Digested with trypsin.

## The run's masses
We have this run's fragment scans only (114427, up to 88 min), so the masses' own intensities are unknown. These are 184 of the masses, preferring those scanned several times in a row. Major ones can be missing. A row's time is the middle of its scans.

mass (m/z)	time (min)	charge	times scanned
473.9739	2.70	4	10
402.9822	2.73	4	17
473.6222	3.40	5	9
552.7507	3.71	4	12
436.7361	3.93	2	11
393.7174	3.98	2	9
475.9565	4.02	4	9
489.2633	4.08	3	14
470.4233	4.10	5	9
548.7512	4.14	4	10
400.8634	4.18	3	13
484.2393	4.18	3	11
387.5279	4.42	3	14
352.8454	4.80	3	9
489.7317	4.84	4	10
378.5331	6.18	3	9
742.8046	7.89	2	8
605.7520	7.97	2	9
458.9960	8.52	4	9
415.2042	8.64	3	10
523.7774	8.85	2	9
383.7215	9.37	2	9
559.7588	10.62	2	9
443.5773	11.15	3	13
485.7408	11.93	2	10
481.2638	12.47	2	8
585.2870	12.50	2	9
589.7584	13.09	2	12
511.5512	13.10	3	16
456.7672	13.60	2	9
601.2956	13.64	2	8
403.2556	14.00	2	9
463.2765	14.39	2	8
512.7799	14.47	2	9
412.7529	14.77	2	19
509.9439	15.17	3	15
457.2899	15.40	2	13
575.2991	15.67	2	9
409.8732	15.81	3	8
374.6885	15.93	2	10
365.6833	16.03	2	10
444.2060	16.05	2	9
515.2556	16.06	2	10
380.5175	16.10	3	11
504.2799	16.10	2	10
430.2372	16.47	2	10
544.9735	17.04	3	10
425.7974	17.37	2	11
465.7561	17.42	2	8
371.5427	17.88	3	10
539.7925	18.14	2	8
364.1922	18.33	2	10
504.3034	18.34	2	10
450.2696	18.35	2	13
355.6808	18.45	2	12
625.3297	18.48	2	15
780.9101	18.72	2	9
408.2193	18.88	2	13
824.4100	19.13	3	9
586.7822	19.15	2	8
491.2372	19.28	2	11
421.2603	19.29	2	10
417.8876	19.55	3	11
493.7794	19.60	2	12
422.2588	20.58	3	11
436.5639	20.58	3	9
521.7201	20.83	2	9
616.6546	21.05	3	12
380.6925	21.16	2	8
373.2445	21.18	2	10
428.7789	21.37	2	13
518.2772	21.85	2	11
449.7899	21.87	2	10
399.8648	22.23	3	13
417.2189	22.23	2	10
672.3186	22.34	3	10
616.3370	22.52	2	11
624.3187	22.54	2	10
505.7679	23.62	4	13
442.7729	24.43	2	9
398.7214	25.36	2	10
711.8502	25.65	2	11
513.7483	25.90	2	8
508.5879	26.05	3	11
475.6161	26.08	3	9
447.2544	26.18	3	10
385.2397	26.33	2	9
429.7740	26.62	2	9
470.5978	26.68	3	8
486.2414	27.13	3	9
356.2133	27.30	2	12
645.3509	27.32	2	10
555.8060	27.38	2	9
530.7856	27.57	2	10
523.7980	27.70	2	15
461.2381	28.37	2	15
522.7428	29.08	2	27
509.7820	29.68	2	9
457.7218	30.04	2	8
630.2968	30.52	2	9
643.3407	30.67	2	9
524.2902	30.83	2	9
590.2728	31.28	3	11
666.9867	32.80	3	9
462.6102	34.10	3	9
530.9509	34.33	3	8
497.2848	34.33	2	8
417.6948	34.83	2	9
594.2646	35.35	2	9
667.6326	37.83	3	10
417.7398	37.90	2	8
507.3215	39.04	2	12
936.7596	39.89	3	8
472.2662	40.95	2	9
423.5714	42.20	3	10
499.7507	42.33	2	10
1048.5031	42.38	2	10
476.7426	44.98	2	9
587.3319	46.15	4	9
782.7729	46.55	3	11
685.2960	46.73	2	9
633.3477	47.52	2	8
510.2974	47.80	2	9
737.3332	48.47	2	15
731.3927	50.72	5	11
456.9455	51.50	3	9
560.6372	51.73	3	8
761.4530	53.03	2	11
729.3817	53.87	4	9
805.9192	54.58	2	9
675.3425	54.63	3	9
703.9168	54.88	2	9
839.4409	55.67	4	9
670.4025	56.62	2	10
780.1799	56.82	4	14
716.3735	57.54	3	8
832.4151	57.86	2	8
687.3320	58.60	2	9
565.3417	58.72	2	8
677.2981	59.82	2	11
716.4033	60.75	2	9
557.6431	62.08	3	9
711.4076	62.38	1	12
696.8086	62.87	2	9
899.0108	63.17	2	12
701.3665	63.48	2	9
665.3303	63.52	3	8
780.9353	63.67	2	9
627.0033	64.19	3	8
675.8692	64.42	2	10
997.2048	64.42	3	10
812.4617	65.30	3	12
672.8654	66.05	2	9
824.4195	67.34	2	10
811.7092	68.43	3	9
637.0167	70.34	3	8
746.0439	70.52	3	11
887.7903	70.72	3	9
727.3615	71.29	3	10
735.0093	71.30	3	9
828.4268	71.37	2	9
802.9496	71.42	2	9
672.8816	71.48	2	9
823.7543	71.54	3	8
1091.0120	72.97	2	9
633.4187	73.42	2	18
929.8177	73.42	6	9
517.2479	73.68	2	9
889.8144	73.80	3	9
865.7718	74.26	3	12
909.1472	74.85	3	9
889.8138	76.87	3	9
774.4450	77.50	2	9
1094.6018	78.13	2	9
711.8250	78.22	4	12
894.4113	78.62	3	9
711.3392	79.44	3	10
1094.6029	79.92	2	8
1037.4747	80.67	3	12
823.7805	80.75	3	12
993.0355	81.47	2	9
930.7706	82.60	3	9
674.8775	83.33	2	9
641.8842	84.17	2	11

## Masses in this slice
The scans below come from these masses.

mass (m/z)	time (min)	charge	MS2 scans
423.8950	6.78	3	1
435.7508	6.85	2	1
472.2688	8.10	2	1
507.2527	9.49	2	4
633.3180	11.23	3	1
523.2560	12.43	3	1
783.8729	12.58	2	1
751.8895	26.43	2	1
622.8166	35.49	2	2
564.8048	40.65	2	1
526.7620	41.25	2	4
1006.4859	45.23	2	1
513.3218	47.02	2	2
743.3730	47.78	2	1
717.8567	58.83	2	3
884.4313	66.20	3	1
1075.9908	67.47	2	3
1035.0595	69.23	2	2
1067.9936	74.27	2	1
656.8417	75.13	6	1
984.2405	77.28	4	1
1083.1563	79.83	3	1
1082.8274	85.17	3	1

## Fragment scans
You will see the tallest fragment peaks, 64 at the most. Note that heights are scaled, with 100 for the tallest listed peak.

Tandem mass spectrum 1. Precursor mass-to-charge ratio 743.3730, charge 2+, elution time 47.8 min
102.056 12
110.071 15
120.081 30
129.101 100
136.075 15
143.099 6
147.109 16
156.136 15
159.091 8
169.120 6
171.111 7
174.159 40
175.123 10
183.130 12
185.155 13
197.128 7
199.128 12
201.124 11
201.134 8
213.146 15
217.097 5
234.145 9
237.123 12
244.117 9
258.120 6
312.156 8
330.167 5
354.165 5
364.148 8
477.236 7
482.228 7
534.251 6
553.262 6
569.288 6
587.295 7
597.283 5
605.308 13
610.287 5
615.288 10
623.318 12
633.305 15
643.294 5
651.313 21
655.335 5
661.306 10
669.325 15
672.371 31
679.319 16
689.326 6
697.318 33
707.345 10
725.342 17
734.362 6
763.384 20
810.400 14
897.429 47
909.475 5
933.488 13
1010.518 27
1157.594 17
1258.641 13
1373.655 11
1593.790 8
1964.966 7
Marked peaks: y2 +SK at 234.145; y7 at 763.384; y9 +GI at 933.488; b3 +[Gln->pyro-Glu]-QLE at 354.165; b4 +Q at 482.228; b5 +A at 553.262; b6 +G at 610.287; b8 +IS at 810.400; b9 +V at 909.475; a2 at 197.128; E immonium at 102.056
Sequence: [Gln->pyro-Glu]-QLEQAGISVDDISK 0.90

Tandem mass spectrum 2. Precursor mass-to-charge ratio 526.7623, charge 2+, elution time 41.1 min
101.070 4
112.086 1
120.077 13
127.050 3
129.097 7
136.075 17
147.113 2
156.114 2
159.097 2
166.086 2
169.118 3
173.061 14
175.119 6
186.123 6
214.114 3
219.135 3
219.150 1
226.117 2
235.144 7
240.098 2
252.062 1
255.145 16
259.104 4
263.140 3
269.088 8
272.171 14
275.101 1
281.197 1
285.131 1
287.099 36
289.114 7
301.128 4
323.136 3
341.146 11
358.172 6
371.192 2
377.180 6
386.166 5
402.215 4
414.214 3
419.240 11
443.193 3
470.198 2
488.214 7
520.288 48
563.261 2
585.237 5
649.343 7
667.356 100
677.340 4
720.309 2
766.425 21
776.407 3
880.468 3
Marked peaks: y1 +R at 175.119; y2 +P at 272.171; y3 +F at 419.240; y4 +T at 520.288; y5 +F at 667.356; y6 +V at 766.425; y7 +N at 880.468; b3 +DGN at 287.099; b4 +V at 386.166; y2-NH3 at 255.145; y3-NH3 at 402.215; y5-H2O at 649.343; b3-H2O at 269.088; a3 at 259.104; a4 at 358.172; R-NH3 immonium at 112.086
Sequence: DGNVFTFPR 0.99

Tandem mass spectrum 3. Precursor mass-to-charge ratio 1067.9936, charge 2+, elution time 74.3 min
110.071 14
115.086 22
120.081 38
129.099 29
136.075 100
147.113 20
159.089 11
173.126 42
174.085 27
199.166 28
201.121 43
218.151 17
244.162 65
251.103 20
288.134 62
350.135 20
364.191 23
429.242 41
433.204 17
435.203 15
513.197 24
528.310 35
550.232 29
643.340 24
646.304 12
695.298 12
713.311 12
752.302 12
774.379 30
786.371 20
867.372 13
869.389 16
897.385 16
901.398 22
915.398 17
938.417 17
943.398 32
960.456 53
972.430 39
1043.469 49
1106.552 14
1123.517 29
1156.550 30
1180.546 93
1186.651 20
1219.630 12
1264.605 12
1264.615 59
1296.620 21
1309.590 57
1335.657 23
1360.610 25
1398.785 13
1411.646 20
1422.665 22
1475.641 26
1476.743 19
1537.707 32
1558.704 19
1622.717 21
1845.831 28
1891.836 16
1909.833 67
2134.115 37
Marked peaks: y1 +K at 147.113; y2 +P at 244.162; y4 +GQ at 429.242; y5 +V at 528.310; y6 +D at 643.340; y7 +M at 774.379; y8 +W at 960.456; y9 +Y at 1123.517; y10 +G at 1180.546; y11 +E at 1309.590; y12 +L at 1422.665; y13 +D at 1537.707; b2 +SL at 201.121; b3 +Y at 364.191; b6 +SFD at 713.311; b16 at 1891.836; y11-H2O(2+) at 646.304; b4-H2O at 433.204; b6-H2O at 695.298; a2 at 173.126; int. YS at 251.103; int. SFD at 350.135; int. YSFD at 513.197; F immonium at 120.081; Y immonium at 136.075; W immonium at 159.089
Sequence: SLYSFDLEGYWMDVGQPK 0.99

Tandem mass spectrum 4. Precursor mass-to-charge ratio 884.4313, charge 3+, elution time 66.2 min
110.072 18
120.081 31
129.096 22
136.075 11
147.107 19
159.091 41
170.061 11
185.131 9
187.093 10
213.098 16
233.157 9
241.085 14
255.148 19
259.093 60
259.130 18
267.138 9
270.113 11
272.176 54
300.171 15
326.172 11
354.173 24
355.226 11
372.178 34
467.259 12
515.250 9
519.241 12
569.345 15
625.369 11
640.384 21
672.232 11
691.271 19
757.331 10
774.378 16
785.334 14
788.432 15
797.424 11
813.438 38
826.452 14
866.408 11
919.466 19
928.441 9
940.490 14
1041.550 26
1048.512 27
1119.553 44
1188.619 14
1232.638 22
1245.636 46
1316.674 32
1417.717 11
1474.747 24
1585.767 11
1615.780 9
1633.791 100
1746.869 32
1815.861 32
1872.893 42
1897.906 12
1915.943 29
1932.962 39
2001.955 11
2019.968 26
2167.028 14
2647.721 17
Marked peaks: y5 at 569.345; y6 +A at 640.384; y7 +W at 826.452; y8 +N at 940.490; y9 +T at 1041.550; y10 +F at 1188.619; y11 +G at 1245.636; y12 +A at 1316.674; y13 +T at 1417.717; y14 +G at 1474.747; y17 +PDE at 1815.861; y18 +G at 1872.893; y19 +F at 2019.968; y20 +F at 2167.028; b2 +EE at 259.093; b3 +I at 372.178; b9 at 1048.512; y15-H2O at 1585.767; y18-NH3(2+) at 928.441; y19-H2O at 2001.955; b2-H2O at 241.085; b3-H2O at 354.173; b4-H2O at 467.259; H immonium at 110.072; F immonium at 120.081; W immonium at 159.091
Sequence: EEILFFGPDEGTAGFTNWATLHAK 0.99

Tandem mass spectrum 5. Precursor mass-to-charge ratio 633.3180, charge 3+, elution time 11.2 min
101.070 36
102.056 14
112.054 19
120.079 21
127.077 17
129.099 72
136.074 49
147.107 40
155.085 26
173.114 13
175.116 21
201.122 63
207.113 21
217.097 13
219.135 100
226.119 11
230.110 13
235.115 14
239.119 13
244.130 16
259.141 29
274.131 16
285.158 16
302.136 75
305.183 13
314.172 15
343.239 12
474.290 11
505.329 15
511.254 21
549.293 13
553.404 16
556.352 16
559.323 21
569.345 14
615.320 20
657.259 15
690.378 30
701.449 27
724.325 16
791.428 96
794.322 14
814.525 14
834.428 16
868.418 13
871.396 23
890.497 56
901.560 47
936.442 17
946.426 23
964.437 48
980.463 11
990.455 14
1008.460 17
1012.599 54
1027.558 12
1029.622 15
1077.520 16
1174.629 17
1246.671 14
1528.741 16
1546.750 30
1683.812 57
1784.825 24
Marked peaks: y1 +R at 175.116; y6 at 690.378; y7 +T at 791.428; y8 +V at 890.497; y9 +H at 1027.558; y10 +F at 1174.629; y13 +EQD at 1546.750; y14 +H at 1683.812; b6 at 724.325; b7 +F at 871.396; b8 +H at 1008.460; y13-H2O at 1528.741; b8-H2O at 990.455; a8 at 980.463; Q immonium at 101.070; E immonium at 102.056; F immonium at 120.079
Sequence: ITHEQDFHVTSETVVR 0.99

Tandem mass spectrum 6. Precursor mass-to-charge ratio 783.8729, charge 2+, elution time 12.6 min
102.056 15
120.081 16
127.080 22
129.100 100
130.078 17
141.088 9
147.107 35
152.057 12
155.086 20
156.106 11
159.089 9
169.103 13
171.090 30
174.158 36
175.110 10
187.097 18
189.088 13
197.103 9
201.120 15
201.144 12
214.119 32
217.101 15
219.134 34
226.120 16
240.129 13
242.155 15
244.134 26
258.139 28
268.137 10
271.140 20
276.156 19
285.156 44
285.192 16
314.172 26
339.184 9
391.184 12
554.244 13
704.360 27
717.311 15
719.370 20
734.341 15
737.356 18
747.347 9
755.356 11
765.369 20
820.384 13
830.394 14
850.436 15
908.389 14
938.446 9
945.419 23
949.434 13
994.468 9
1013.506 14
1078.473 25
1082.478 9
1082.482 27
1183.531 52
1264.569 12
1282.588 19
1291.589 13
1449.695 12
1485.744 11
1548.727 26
Marked peaks: y2 +EK at 276.156; y3 +D at 391.184; y4 +Y at 554.244; y5 +Y at 717.311; y6 +L at 830.394; y7 +D at 945.419; y8 +H at 1082.478; y9 +T at 1183.531; y10 +V at 1282.588; y12(2+) +NA at 734.341; b2 +VN at 214.119; b3 +A at 285.156; b7 at 737.356; b8 +L at 850.436; b9 +Y at 1013.506; b11 +YD at 1291.589; y10-H2O at 1264.569; E immonium at 102.056
Sequence: VNAVTHDLYYDEK 0.99

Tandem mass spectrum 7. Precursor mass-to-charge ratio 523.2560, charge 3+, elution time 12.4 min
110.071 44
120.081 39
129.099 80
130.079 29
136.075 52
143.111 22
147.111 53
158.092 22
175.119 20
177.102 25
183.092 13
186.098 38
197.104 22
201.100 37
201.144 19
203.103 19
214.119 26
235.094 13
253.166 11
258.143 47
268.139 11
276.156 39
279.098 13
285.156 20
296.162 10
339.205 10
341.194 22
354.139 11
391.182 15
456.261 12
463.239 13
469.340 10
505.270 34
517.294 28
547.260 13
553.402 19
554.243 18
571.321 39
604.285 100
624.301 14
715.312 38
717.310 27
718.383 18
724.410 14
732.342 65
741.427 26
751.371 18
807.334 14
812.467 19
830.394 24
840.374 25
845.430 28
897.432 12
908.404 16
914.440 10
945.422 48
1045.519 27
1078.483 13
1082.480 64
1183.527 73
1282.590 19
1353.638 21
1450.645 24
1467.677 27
Marked peaks: y1 +K at 147.111; y2 +E at 276.156; y3 +D at 391.182; y4 +Y at 554.243; y5 +Y at 717.310; y6 +L at 830.394; y7 +D at 945.422; y8 +H at 1082.480; y9 +T at 1183.527; y10 +V at 1282.590; y11 +A at 1353.638; y12 +N at 1467.677; b2 +VN at 214.119; b3 +A at 285.156; y2-H2O at 258.143; y12-NH3 at 1450.645; int. THD at 354.139; H immonium at 110.071; Y immonium at 136.075
Sequence: VNAVTHDLYYDEK at M+1 0.99

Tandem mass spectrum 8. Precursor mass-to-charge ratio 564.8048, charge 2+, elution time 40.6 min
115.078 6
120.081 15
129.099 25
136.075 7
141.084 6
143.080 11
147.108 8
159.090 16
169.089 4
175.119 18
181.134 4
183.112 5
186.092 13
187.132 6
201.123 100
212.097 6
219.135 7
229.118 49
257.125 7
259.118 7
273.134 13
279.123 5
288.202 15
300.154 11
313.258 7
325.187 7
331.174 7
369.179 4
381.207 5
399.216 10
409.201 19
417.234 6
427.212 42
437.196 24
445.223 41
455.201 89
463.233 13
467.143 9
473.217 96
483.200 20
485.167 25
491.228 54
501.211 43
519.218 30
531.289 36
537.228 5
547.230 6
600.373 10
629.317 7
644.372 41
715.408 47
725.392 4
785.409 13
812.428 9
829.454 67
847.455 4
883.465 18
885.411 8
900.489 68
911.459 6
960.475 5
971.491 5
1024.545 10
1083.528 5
Marked peaks: y1 +R at 175.119; y2 +I at 288.202; y4 +NE at 531.289; y5 +I at 644.372; y6 +A at 715.408; y7 +N at 829.454; y8 +A at 900.489; b2 +DL at 229.118; b3 +A at 300.154; y7-NH3 at 812.428; y8-NH3 at 883.465; a2 at 201.123; int. ANA at 257.125
Sequence: DLANAINEIR 0.99

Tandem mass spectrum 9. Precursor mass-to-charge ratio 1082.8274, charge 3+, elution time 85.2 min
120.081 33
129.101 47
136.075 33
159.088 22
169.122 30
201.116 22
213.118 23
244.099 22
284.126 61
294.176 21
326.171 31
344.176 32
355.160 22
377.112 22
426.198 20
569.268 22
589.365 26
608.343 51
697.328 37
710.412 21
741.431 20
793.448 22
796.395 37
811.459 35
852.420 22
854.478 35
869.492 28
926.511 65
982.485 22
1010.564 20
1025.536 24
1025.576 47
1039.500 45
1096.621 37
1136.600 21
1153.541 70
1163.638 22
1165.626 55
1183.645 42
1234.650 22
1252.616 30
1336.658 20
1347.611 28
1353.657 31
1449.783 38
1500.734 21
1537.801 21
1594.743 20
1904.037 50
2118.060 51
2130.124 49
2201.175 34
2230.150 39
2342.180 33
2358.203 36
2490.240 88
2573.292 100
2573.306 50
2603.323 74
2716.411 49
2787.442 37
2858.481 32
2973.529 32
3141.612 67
Marked peaks: y5 at 569.268; y6 +Q at 697.328; y7 +V at 796.395; y8 +W at 982.485; y9 +G at 1039.500; y10 +N at 1153.541; y11 +V at 1252.616; y12 +T at 1353.657; y13 +F at 1500.734; b3 +NDM[Oxidation] at 377.112; F immonium at 120.081; Y immonium at 136.075
Sequence: NDM[Oxidation]VQFFGEQLEGYAFTVNGWVQSYGSR at M+1 0.55; alternatively NDM[Oxidation]VQYFGEQINGYAFTVNGWVQSYGSR 0.30

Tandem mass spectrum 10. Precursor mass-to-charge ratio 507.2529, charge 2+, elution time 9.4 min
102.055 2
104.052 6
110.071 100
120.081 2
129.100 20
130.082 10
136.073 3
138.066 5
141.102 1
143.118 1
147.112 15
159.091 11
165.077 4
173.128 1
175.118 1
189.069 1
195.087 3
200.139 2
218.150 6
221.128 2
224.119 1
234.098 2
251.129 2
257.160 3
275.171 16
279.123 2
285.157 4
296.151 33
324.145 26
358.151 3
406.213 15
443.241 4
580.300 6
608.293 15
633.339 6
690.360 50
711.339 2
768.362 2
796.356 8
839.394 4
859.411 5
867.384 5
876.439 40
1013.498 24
Marked peaks: y1 +K at 147.112; y2 +A at 218.150; y3 +G at 275.171; y4 +M at 406.213; y7 +GGI at 633.339; y8 +G at 690.360; y9 +W at 876.439; b2 +HW at 324.145; b6 at 608.293; b8 +MG at 796.356; y2-H2O at 200.139; y3-H2O at 257.160; y9-NH3 at 859.411; a2 at 296.151; a6 at 580.300; a8 at 768.362; parent at 1013.498; int. MG at 189.069; int. GGGI at 285.157; int. WGGG at 358.151; M immonium at 104.052; H immonium at 110.071; W immonium at 159.091
Sequence: HWGGGIMGAK 0.99

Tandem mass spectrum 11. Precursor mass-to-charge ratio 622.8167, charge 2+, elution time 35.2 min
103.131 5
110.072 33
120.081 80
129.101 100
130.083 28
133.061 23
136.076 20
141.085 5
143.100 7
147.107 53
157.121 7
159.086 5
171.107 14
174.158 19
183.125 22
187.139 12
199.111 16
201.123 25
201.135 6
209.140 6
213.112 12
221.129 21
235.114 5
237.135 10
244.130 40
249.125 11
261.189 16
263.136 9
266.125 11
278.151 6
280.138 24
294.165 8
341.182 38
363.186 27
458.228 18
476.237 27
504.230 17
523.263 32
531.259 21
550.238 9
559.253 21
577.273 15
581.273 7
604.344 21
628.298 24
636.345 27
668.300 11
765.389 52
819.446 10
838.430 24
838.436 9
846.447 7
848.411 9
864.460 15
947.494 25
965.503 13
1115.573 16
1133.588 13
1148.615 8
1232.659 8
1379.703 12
Marked peaks: y1 +N at 133.061; b2 +HV at 237.135; b5 +TNA at 523.263; b6 +L at 636.345; b7 +E at 765.389; b8 +V at 864.460; b9 +T at 965.503; b8-H2O at 846.447; b9-H2O at 947.494; a2 at 209.140; H immonium at 110.072; F immonium at 120.081
Sequence: HVTNALEVTFN 0.99

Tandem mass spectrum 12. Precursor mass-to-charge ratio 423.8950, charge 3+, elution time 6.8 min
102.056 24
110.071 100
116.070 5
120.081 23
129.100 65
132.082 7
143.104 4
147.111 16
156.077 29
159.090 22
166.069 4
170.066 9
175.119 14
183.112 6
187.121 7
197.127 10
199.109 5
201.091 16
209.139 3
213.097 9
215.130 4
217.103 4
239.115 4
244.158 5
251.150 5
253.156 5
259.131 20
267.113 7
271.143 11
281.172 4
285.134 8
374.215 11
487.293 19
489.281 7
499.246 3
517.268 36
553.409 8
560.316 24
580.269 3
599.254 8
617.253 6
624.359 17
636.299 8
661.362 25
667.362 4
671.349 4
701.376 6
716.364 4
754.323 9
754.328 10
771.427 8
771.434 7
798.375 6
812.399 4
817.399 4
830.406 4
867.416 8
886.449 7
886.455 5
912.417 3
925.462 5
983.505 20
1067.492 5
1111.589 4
Marked peaks: y1 +R at 175.119; y3 +AQ at 374.215; y4 +L at 487.293; y5 +H at 624.359; y6 +F at 771.427; y7 +D at 886.455; y8 +P at 983.505; y9 +K at 1111.589; b5 at 499.246; H immonium at 110.071; F immonium at 120.081
Sequence: GTKPDFHLAQR 0.99

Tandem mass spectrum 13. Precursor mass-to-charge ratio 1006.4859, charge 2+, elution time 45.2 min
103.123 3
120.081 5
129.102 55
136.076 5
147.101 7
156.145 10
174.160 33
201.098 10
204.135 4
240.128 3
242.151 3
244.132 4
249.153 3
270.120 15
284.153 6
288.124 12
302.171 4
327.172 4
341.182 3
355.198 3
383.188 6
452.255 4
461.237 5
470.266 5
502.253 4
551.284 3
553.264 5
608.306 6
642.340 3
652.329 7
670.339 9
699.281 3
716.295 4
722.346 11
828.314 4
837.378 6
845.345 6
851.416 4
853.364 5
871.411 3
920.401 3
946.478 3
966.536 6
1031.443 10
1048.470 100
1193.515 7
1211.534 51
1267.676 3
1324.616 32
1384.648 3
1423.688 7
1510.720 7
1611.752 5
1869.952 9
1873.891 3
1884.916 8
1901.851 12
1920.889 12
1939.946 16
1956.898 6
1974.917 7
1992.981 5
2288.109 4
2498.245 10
Marked peaks: y2 +GK at 204.135; y4 +QE at 461.237; y5 +F at 608.306; y6 +N at 722.346; y7 +D at 837.378; y9 +PN at 1048.470; y10 +Y at 1211.534; y11 +L at 1324.616; y12 +V at 1423.688; y13 +S at 1510.720; y14 +T at 1611.752; b5 at 502.253; y1-H2O at 129.102; y9-NH3 at 1031.443; y10-H2O at 1193.515; b4-H2O at 383.188; b7-H2O at 670.339; b9-H2O at 946.478; int. SIT at 302.171; F immonium at 120.081; Y immonium at 136.076
Sequence: AESITSVLYPNDNFQEGK 0.99

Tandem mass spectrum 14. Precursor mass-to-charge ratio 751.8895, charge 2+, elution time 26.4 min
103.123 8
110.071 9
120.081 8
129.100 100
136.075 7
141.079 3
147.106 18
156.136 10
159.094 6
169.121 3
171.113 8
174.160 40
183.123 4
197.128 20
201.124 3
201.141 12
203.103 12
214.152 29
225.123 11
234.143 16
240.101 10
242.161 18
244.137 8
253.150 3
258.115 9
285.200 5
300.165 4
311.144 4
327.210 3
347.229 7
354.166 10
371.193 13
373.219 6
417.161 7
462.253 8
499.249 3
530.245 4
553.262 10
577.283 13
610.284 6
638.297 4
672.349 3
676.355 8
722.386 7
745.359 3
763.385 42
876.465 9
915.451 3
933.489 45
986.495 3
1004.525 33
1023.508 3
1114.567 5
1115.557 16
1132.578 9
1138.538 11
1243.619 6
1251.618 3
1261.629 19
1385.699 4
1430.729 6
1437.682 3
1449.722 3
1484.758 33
Against scan 1, the neutral mass is about 17.03 Da heavier. Shared peaks include scan 1's y2, y7 and y9. Shifted by that mass: that scan's b3 to 371.193, b4 to 499.249.
Marked peaks: y2 +SK at 234.143; y3 +I at 347.229; y4 +D at 462.253; y5 +D at 577.283; y6 +V at 676.355; y7 +S at 763.385; y8 +I at 876.465; y9 +G at 933.489; y10 +A at 1004.525; y11 +Q at 1132.578; y12 +E at 1261.629; b3 +QLE at 371.193; b4 +Q at 499.249; y11-H2O at 1114.567; y11-NH3 at 1115.557; y12-H2O at 1243.619; b2-NH3 at 225.123; b3-NH3 at 354.166; b5-NH3 at 553.262; b6-NH3 at 610.284; b7-H2O at 722.386; b10-H2O at 1023.508; b11-H2O at 1138.538; b12-H2O at 1251.618; a2 at 214.152; int. GI at 171.113; int. IS at 201.124; int. SVDD at 417.161
Sequence: QLEQAGISVDDISK 0.99

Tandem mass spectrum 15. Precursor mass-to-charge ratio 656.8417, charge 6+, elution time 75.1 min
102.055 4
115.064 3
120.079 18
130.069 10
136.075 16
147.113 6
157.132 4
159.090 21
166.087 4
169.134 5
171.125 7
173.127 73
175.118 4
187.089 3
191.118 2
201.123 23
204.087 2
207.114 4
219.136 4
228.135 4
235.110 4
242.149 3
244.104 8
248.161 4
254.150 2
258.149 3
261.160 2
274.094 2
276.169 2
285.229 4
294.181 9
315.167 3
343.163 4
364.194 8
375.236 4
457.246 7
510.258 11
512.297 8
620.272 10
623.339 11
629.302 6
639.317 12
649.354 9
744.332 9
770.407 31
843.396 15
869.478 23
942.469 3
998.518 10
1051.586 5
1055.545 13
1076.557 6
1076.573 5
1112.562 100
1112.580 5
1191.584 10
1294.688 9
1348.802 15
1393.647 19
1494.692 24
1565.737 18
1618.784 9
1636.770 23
Marked peaks: y1 +R at 175.118; y3 +SI at 375.236; y4 +H at 512.297; y5 +H at 649.354; y9 at 1076.557; y10 +D at 1191.584; b2 +VQ at 228.135; b3 +D at 343.163; b6 +WTN at 744.332; b7 +V at 843.396; b8 +V at 942.469; b10 +VA at 1112.580; a3 at 315.167; E immonium at 102.055; Y immonium at 136.075; W immonium at 159.090
Sequence: VQDWTNVVVAYEPVWAIGTGLAATAEDAQDIHHSIR at M+3 0.90

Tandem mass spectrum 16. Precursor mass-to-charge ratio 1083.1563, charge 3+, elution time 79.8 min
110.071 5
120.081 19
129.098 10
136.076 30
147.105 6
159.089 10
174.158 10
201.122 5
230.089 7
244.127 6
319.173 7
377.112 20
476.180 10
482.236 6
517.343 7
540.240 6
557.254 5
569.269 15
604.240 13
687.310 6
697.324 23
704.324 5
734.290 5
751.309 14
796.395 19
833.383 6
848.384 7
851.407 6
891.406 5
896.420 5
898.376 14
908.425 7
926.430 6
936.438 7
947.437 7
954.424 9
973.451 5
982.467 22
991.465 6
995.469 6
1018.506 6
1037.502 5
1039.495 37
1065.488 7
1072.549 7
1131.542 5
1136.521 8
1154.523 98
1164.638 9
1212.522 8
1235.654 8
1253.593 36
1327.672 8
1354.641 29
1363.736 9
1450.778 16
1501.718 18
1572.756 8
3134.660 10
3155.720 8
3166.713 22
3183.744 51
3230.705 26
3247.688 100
Marked peaks: y3 +GSR at 319.173; y4 +Y at 482.236; y5 +S at 569.269; y6 +Q at 697.324; y7 +V at 796.395; y8 +W at 982.467; y9 +G at 1039.495; y10 +N[Deamidated] at 1154.523; y11 +V at 1253.593; y12 +T at 1354.641; y13 +F at 1501.718; y14 +A at 1572.756; b3 +NDM[Oxidation] at 377.112; b4 +V at 476.180; b5 +Q at 604.240; y10-H2O at 1136.521; b5-CH4SO at 540.240; int. TV at 201.122; F immonium at 120.081; Y immonium at 136.076
Sequence: NDM[Oxidation]VQYFGEQINGYAFTVN[Deamidated]GWVQSYGSR 0.95; alternatively NDM[Oxidation]VQFYGEQINGYAFTVN[Deamidated]GWVQSYGSR 0.05

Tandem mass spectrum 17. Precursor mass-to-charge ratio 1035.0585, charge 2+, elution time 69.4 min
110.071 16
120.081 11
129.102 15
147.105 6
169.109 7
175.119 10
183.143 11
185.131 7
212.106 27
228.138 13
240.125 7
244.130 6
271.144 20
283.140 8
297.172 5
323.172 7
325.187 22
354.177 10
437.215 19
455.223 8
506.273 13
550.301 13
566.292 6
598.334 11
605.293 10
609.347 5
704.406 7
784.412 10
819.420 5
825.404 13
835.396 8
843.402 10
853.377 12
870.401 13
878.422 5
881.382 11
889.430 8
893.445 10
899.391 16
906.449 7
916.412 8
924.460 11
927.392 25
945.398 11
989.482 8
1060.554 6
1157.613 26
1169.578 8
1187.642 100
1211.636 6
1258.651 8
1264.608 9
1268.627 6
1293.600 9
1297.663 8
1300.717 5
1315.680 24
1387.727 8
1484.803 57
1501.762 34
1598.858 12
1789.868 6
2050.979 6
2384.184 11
Marked peaks: none made
Sequence: unassigned

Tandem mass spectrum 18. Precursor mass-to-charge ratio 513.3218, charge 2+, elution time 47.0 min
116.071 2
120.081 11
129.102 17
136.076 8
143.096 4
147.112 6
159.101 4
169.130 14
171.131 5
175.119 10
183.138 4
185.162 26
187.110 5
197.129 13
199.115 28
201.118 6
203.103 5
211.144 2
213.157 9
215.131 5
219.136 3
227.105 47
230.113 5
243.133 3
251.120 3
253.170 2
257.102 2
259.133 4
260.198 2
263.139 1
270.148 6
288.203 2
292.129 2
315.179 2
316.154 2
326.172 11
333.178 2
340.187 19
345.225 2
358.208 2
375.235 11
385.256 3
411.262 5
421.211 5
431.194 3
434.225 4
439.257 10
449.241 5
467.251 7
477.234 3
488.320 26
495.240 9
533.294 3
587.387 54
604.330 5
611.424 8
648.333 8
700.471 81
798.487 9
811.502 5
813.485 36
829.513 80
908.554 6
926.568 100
Marked peaks: y1 +R at 175.119; y2 +L at 288.203; y3 +S at 375.235; y4 +L at 488.320; y5 +V at 587.387; y6 +I at 700.471; y7 +E at 829.513; y8 +P at 926.568; b2 +VP at 197.129; b3 +E at 326.172; b4 +I at 439.257; y3-NH3 at 358.208; y7-H2O at 811.502; y8-H2O at 908.554; a4 at 411.262; int. PE at 227.105; int. EI at 243.133; int. PEI at 340.187
Sequence: VPEIVLSLR 0.99

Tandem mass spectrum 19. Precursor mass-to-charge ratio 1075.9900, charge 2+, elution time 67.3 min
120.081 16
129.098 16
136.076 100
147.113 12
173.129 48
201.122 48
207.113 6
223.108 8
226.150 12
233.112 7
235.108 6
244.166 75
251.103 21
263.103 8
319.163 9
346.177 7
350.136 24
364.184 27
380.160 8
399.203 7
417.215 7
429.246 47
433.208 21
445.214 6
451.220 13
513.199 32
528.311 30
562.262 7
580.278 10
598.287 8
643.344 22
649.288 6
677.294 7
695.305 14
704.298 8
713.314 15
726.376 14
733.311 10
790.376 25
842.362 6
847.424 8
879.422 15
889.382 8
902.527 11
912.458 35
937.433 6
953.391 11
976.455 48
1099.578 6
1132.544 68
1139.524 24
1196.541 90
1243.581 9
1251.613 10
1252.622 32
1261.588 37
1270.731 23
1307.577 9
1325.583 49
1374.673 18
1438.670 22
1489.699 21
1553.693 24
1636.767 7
Relative to scan 3, this peptide measures about 15.99 Da heavier. Shared peaks include scan 3's b2, b3, b6, y1, y2, y4, y5 and y6. Moved by the same mass: scan 3's y7 to 790.376, y8 to 976.455, y9 to 1139.524, y10 to 1196.541, y11 to 1325.583.
Marked peaks: y1 +K at 147.113; y2 +P at 244.166; y4 +GQ at 429.246; y5 +V at 528.311; y6 +D at 643.344; y7 +M[Oxidation] at 790.376; y8 +W at 976.455; y9 +Y at 1139.524; y10 +G at 1196.541; y11 +E at 1325.583; y12 +L at 1438.670; y13 +D at 1553.693; b2 +SL at 201.122; b3 +Y at 364.184; b4 +S at 451.220; b5 +F at 598.287; b6 +D at 713.314; y7-CH4SO at 726.376; y8-CH4SO at 912.458; y10-CH4SO at 1132.544; y11-CH4SO at 1261.588; y11-H2O at 1307.577; y12-CH4SO at 1374.673; y13-CH4SO at 1489.699; y14-CH4SO at 1636.767; b3-H2O at 346.177; b4-H2O at 433.208; b5-H2O at 580.278; b6-H2O at 695.305; b8-H2O at 937.433; a2 at 173.129; int. SF-CO at 207.113; int. YS-CO at 223.108; int. SF at 235.108; int. YS at 251.103; int. FD at 263.103; int. SFD at 350.136; int. YSFD at 513.199; F immonium at 120.081; Y immonium at 136.076
Sequence: SLYSFDLEGYWM[Oxidation]DVGQPK 0.99

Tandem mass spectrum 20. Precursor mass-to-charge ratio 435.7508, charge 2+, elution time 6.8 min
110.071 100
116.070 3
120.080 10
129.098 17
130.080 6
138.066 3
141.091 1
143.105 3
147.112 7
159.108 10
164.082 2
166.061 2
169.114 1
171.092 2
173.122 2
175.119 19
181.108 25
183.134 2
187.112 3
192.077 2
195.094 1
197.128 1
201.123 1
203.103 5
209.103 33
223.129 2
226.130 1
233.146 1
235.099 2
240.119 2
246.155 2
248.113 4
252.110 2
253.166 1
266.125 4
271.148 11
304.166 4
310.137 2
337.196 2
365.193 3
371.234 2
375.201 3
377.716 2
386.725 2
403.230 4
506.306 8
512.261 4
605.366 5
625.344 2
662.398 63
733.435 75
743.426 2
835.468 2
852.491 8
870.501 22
Marked peaks: y1 +R at 175.119; y2 +A at 246.155; y4 +FI at 506.306; y6 +GV at 662.398; y7 +A at 733.435; b2 +HA at 209.103; b3 +G at 266.125; b4 +V at 365.193; b5 +F at 512.261; b6 +I at 625.344; b3-H2O at 248.113; a2 at 181.108; a4 at 337.196; int. GVF at 304.166; int. AGVF at 375.201; H immonium at 110.071; F immonium at 120.080
Sequence: HAGVFIAR 0.99

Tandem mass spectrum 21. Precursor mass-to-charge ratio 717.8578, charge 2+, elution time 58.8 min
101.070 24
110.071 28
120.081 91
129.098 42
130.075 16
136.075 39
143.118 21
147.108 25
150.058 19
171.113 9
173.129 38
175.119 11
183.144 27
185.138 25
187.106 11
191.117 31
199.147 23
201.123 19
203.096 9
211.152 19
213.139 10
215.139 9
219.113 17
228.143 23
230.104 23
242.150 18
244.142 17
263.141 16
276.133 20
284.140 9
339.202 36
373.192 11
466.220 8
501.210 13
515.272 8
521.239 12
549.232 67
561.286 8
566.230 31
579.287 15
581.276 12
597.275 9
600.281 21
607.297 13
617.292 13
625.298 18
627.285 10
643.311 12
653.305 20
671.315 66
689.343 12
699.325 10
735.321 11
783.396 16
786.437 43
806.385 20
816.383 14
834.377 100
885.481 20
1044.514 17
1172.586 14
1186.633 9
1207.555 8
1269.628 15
Marked peaks: y1 +M at 150.058; y2 +L at 263.141; b4 at 501.210; b5 +V at 600.281; b6 +A at 671.315; b7 +Y at 834.377; b8(2+) +P at 466.220; b9 +I at 1044.514; b10 +Q at 1172.586; y3-H2O at 373.192; b6-H2O at 653.305; a7 at 806.385; int. PIQ at 339.202; Q immonium at 101.070; H immonium at 110.071; F immonium at 120.081; Y immonium at 136.075
Sequence: HSEFVAYPIQLM 0.99

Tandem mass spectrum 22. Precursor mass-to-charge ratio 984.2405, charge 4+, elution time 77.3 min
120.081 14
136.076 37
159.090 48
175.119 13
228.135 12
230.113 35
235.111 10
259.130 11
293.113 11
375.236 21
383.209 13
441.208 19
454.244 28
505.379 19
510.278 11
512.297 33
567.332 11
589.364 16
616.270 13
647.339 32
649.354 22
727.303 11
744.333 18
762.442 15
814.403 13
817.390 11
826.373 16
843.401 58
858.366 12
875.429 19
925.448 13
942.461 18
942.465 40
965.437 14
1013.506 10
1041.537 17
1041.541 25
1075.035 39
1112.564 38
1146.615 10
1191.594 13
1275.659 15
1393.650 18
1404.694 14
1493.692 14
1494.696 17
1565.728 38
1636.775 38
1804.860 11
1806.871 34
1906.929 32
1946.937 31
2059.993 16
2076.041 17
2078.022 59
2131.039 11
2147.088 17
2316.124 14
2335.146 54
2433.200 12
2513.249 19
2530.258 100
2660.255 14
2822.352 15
Marked peaks: y1 +R at 175.119; y3 +SI at 375.236; y4 +H at 512.297; y5 +H at 649.354; y6 +I at 762.442; y11(3+) at 441.208; y13 +TA at 1493.692; y18 at 1906.929; y23 at 2433.200; y24 +P at 2530.258; y26 +YE at 2822.352; b2 +VQ at 228.135; b6 at 744.333; b7 +V at 843.401; b8 +V at 942.465; b9 +V at 1041.537; b10 +A at 1112.564; b11 +Y at 1275.659; b12 +E at 1404.694; y19-NH3 at 1946.937; y20-NH3 at 2059.993; y21-NH3 at 2131.039; y22-H2O at 2316.124; y24-NH3 at 2513.249; b6-NH3 at 727.303; b7-NH3 at 826.373; b8-NH3 at 925.448; int. YE at 293.113; int. PVW at 383.209; int. PVWA at 454.244; int. PVWAI at 567.332; Y immonium at 136.076; W immonium at 159.090; y13 M+1 at 1494.696
Sequence: VQDWTNVVVAYEPVWAIGTGLAATAEDAQ[Deamidated]DIHHSIR 0.35; alternatively VQDWTNVVVAYEPVWAIGTGLAATAEDAQDIHHSIR at M+1 0.15; alternatively another sequence or form 0.50

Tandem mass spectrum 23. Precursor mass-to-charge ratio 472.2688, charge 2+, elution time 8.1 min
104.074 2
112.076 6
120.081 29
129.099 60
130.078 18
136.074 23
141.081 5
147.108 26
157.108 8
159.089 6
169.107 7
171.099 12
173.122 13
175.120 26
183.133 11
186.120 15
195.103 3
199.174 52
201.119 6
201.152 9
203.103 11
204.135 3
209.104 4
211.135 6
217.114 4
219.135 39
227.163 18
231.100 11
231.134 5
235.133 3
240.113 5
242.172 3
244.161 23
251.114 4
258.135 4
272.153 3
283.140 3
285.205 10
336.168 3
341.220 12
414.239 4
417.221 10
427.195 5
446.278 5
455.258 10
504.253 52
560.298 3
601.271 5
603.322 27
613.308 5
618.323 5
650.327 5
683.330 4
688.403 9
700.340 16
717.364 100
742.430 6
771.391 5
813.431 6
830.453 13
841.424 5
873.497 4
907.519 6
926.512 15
Marked peaks: y1 +R at 175.120; y4 +GNA at 417.221; y5 +S at 504.253; y6 +V at 603.322; y7 +N at 717.364; y8 +L at 830.453; b3 +LLN at 341.220; y1-H2O at 157.108; y7-NH3 at 700.340; y8-NH3 at 813.431; int. LNVS at 414.239
Sequence: LLNVSGNAR 0.98

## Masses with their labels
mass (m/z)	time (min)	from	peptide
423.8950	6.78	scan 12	GTKPDFHLAQR
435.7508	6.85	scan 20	HAGVFIAR
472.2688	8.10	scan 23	LLNVSGNAR
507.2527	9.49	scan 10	HWGGGIMGAK
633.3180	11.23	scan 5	ITHEQDFHVTSETVVR
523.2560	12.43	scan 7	VNAVTHDLYYDEK at M+1
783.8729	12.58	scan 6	VNAVTHDLYYDEK
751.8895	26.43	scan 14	QLEQAGISVDDISK
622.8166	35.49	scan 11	HVTNALEVTFN
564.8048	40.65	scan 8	DLANAINEIR
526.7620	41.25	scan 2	DGNVFTFPR
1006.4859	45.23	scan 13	AESITSVLYPNDNFQEGK
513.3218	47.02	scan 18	VPEIVLSLR
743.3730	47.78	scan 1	[Gln->pyro-Glu]-QLEQAGISVDDISK
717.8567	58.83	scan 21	HSEFVAYPIQLM
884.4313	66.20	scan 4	EEILFFGPDEGTAGFTNWATLHAK
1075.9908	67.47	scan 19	SLYSFDLEGYWM[Oxidation]DVGQPK
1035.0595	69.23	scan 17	not assigned
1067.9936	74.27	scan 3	SLYSFDLEGYWMDVGQPK
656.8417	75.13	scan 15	VQDWTNVVVAYEPVWAIGTGLAATAEDAQDIHHSIR at M+3
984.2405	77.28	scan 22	VQDWTNVVVAYEPVWAIGTGLAATAEDAQ[Deamidated]DIHHSIR (only a guess)
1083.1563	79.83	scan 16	NDM[Oxidation]VQYFGEQINGYAFTVN[Deamidated]GWVQSYGSR
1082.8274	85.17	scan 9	NDM[Oxidation]VQFFGEQLEGYAFTVNGWVQSYGSR at M+1 (uncertain)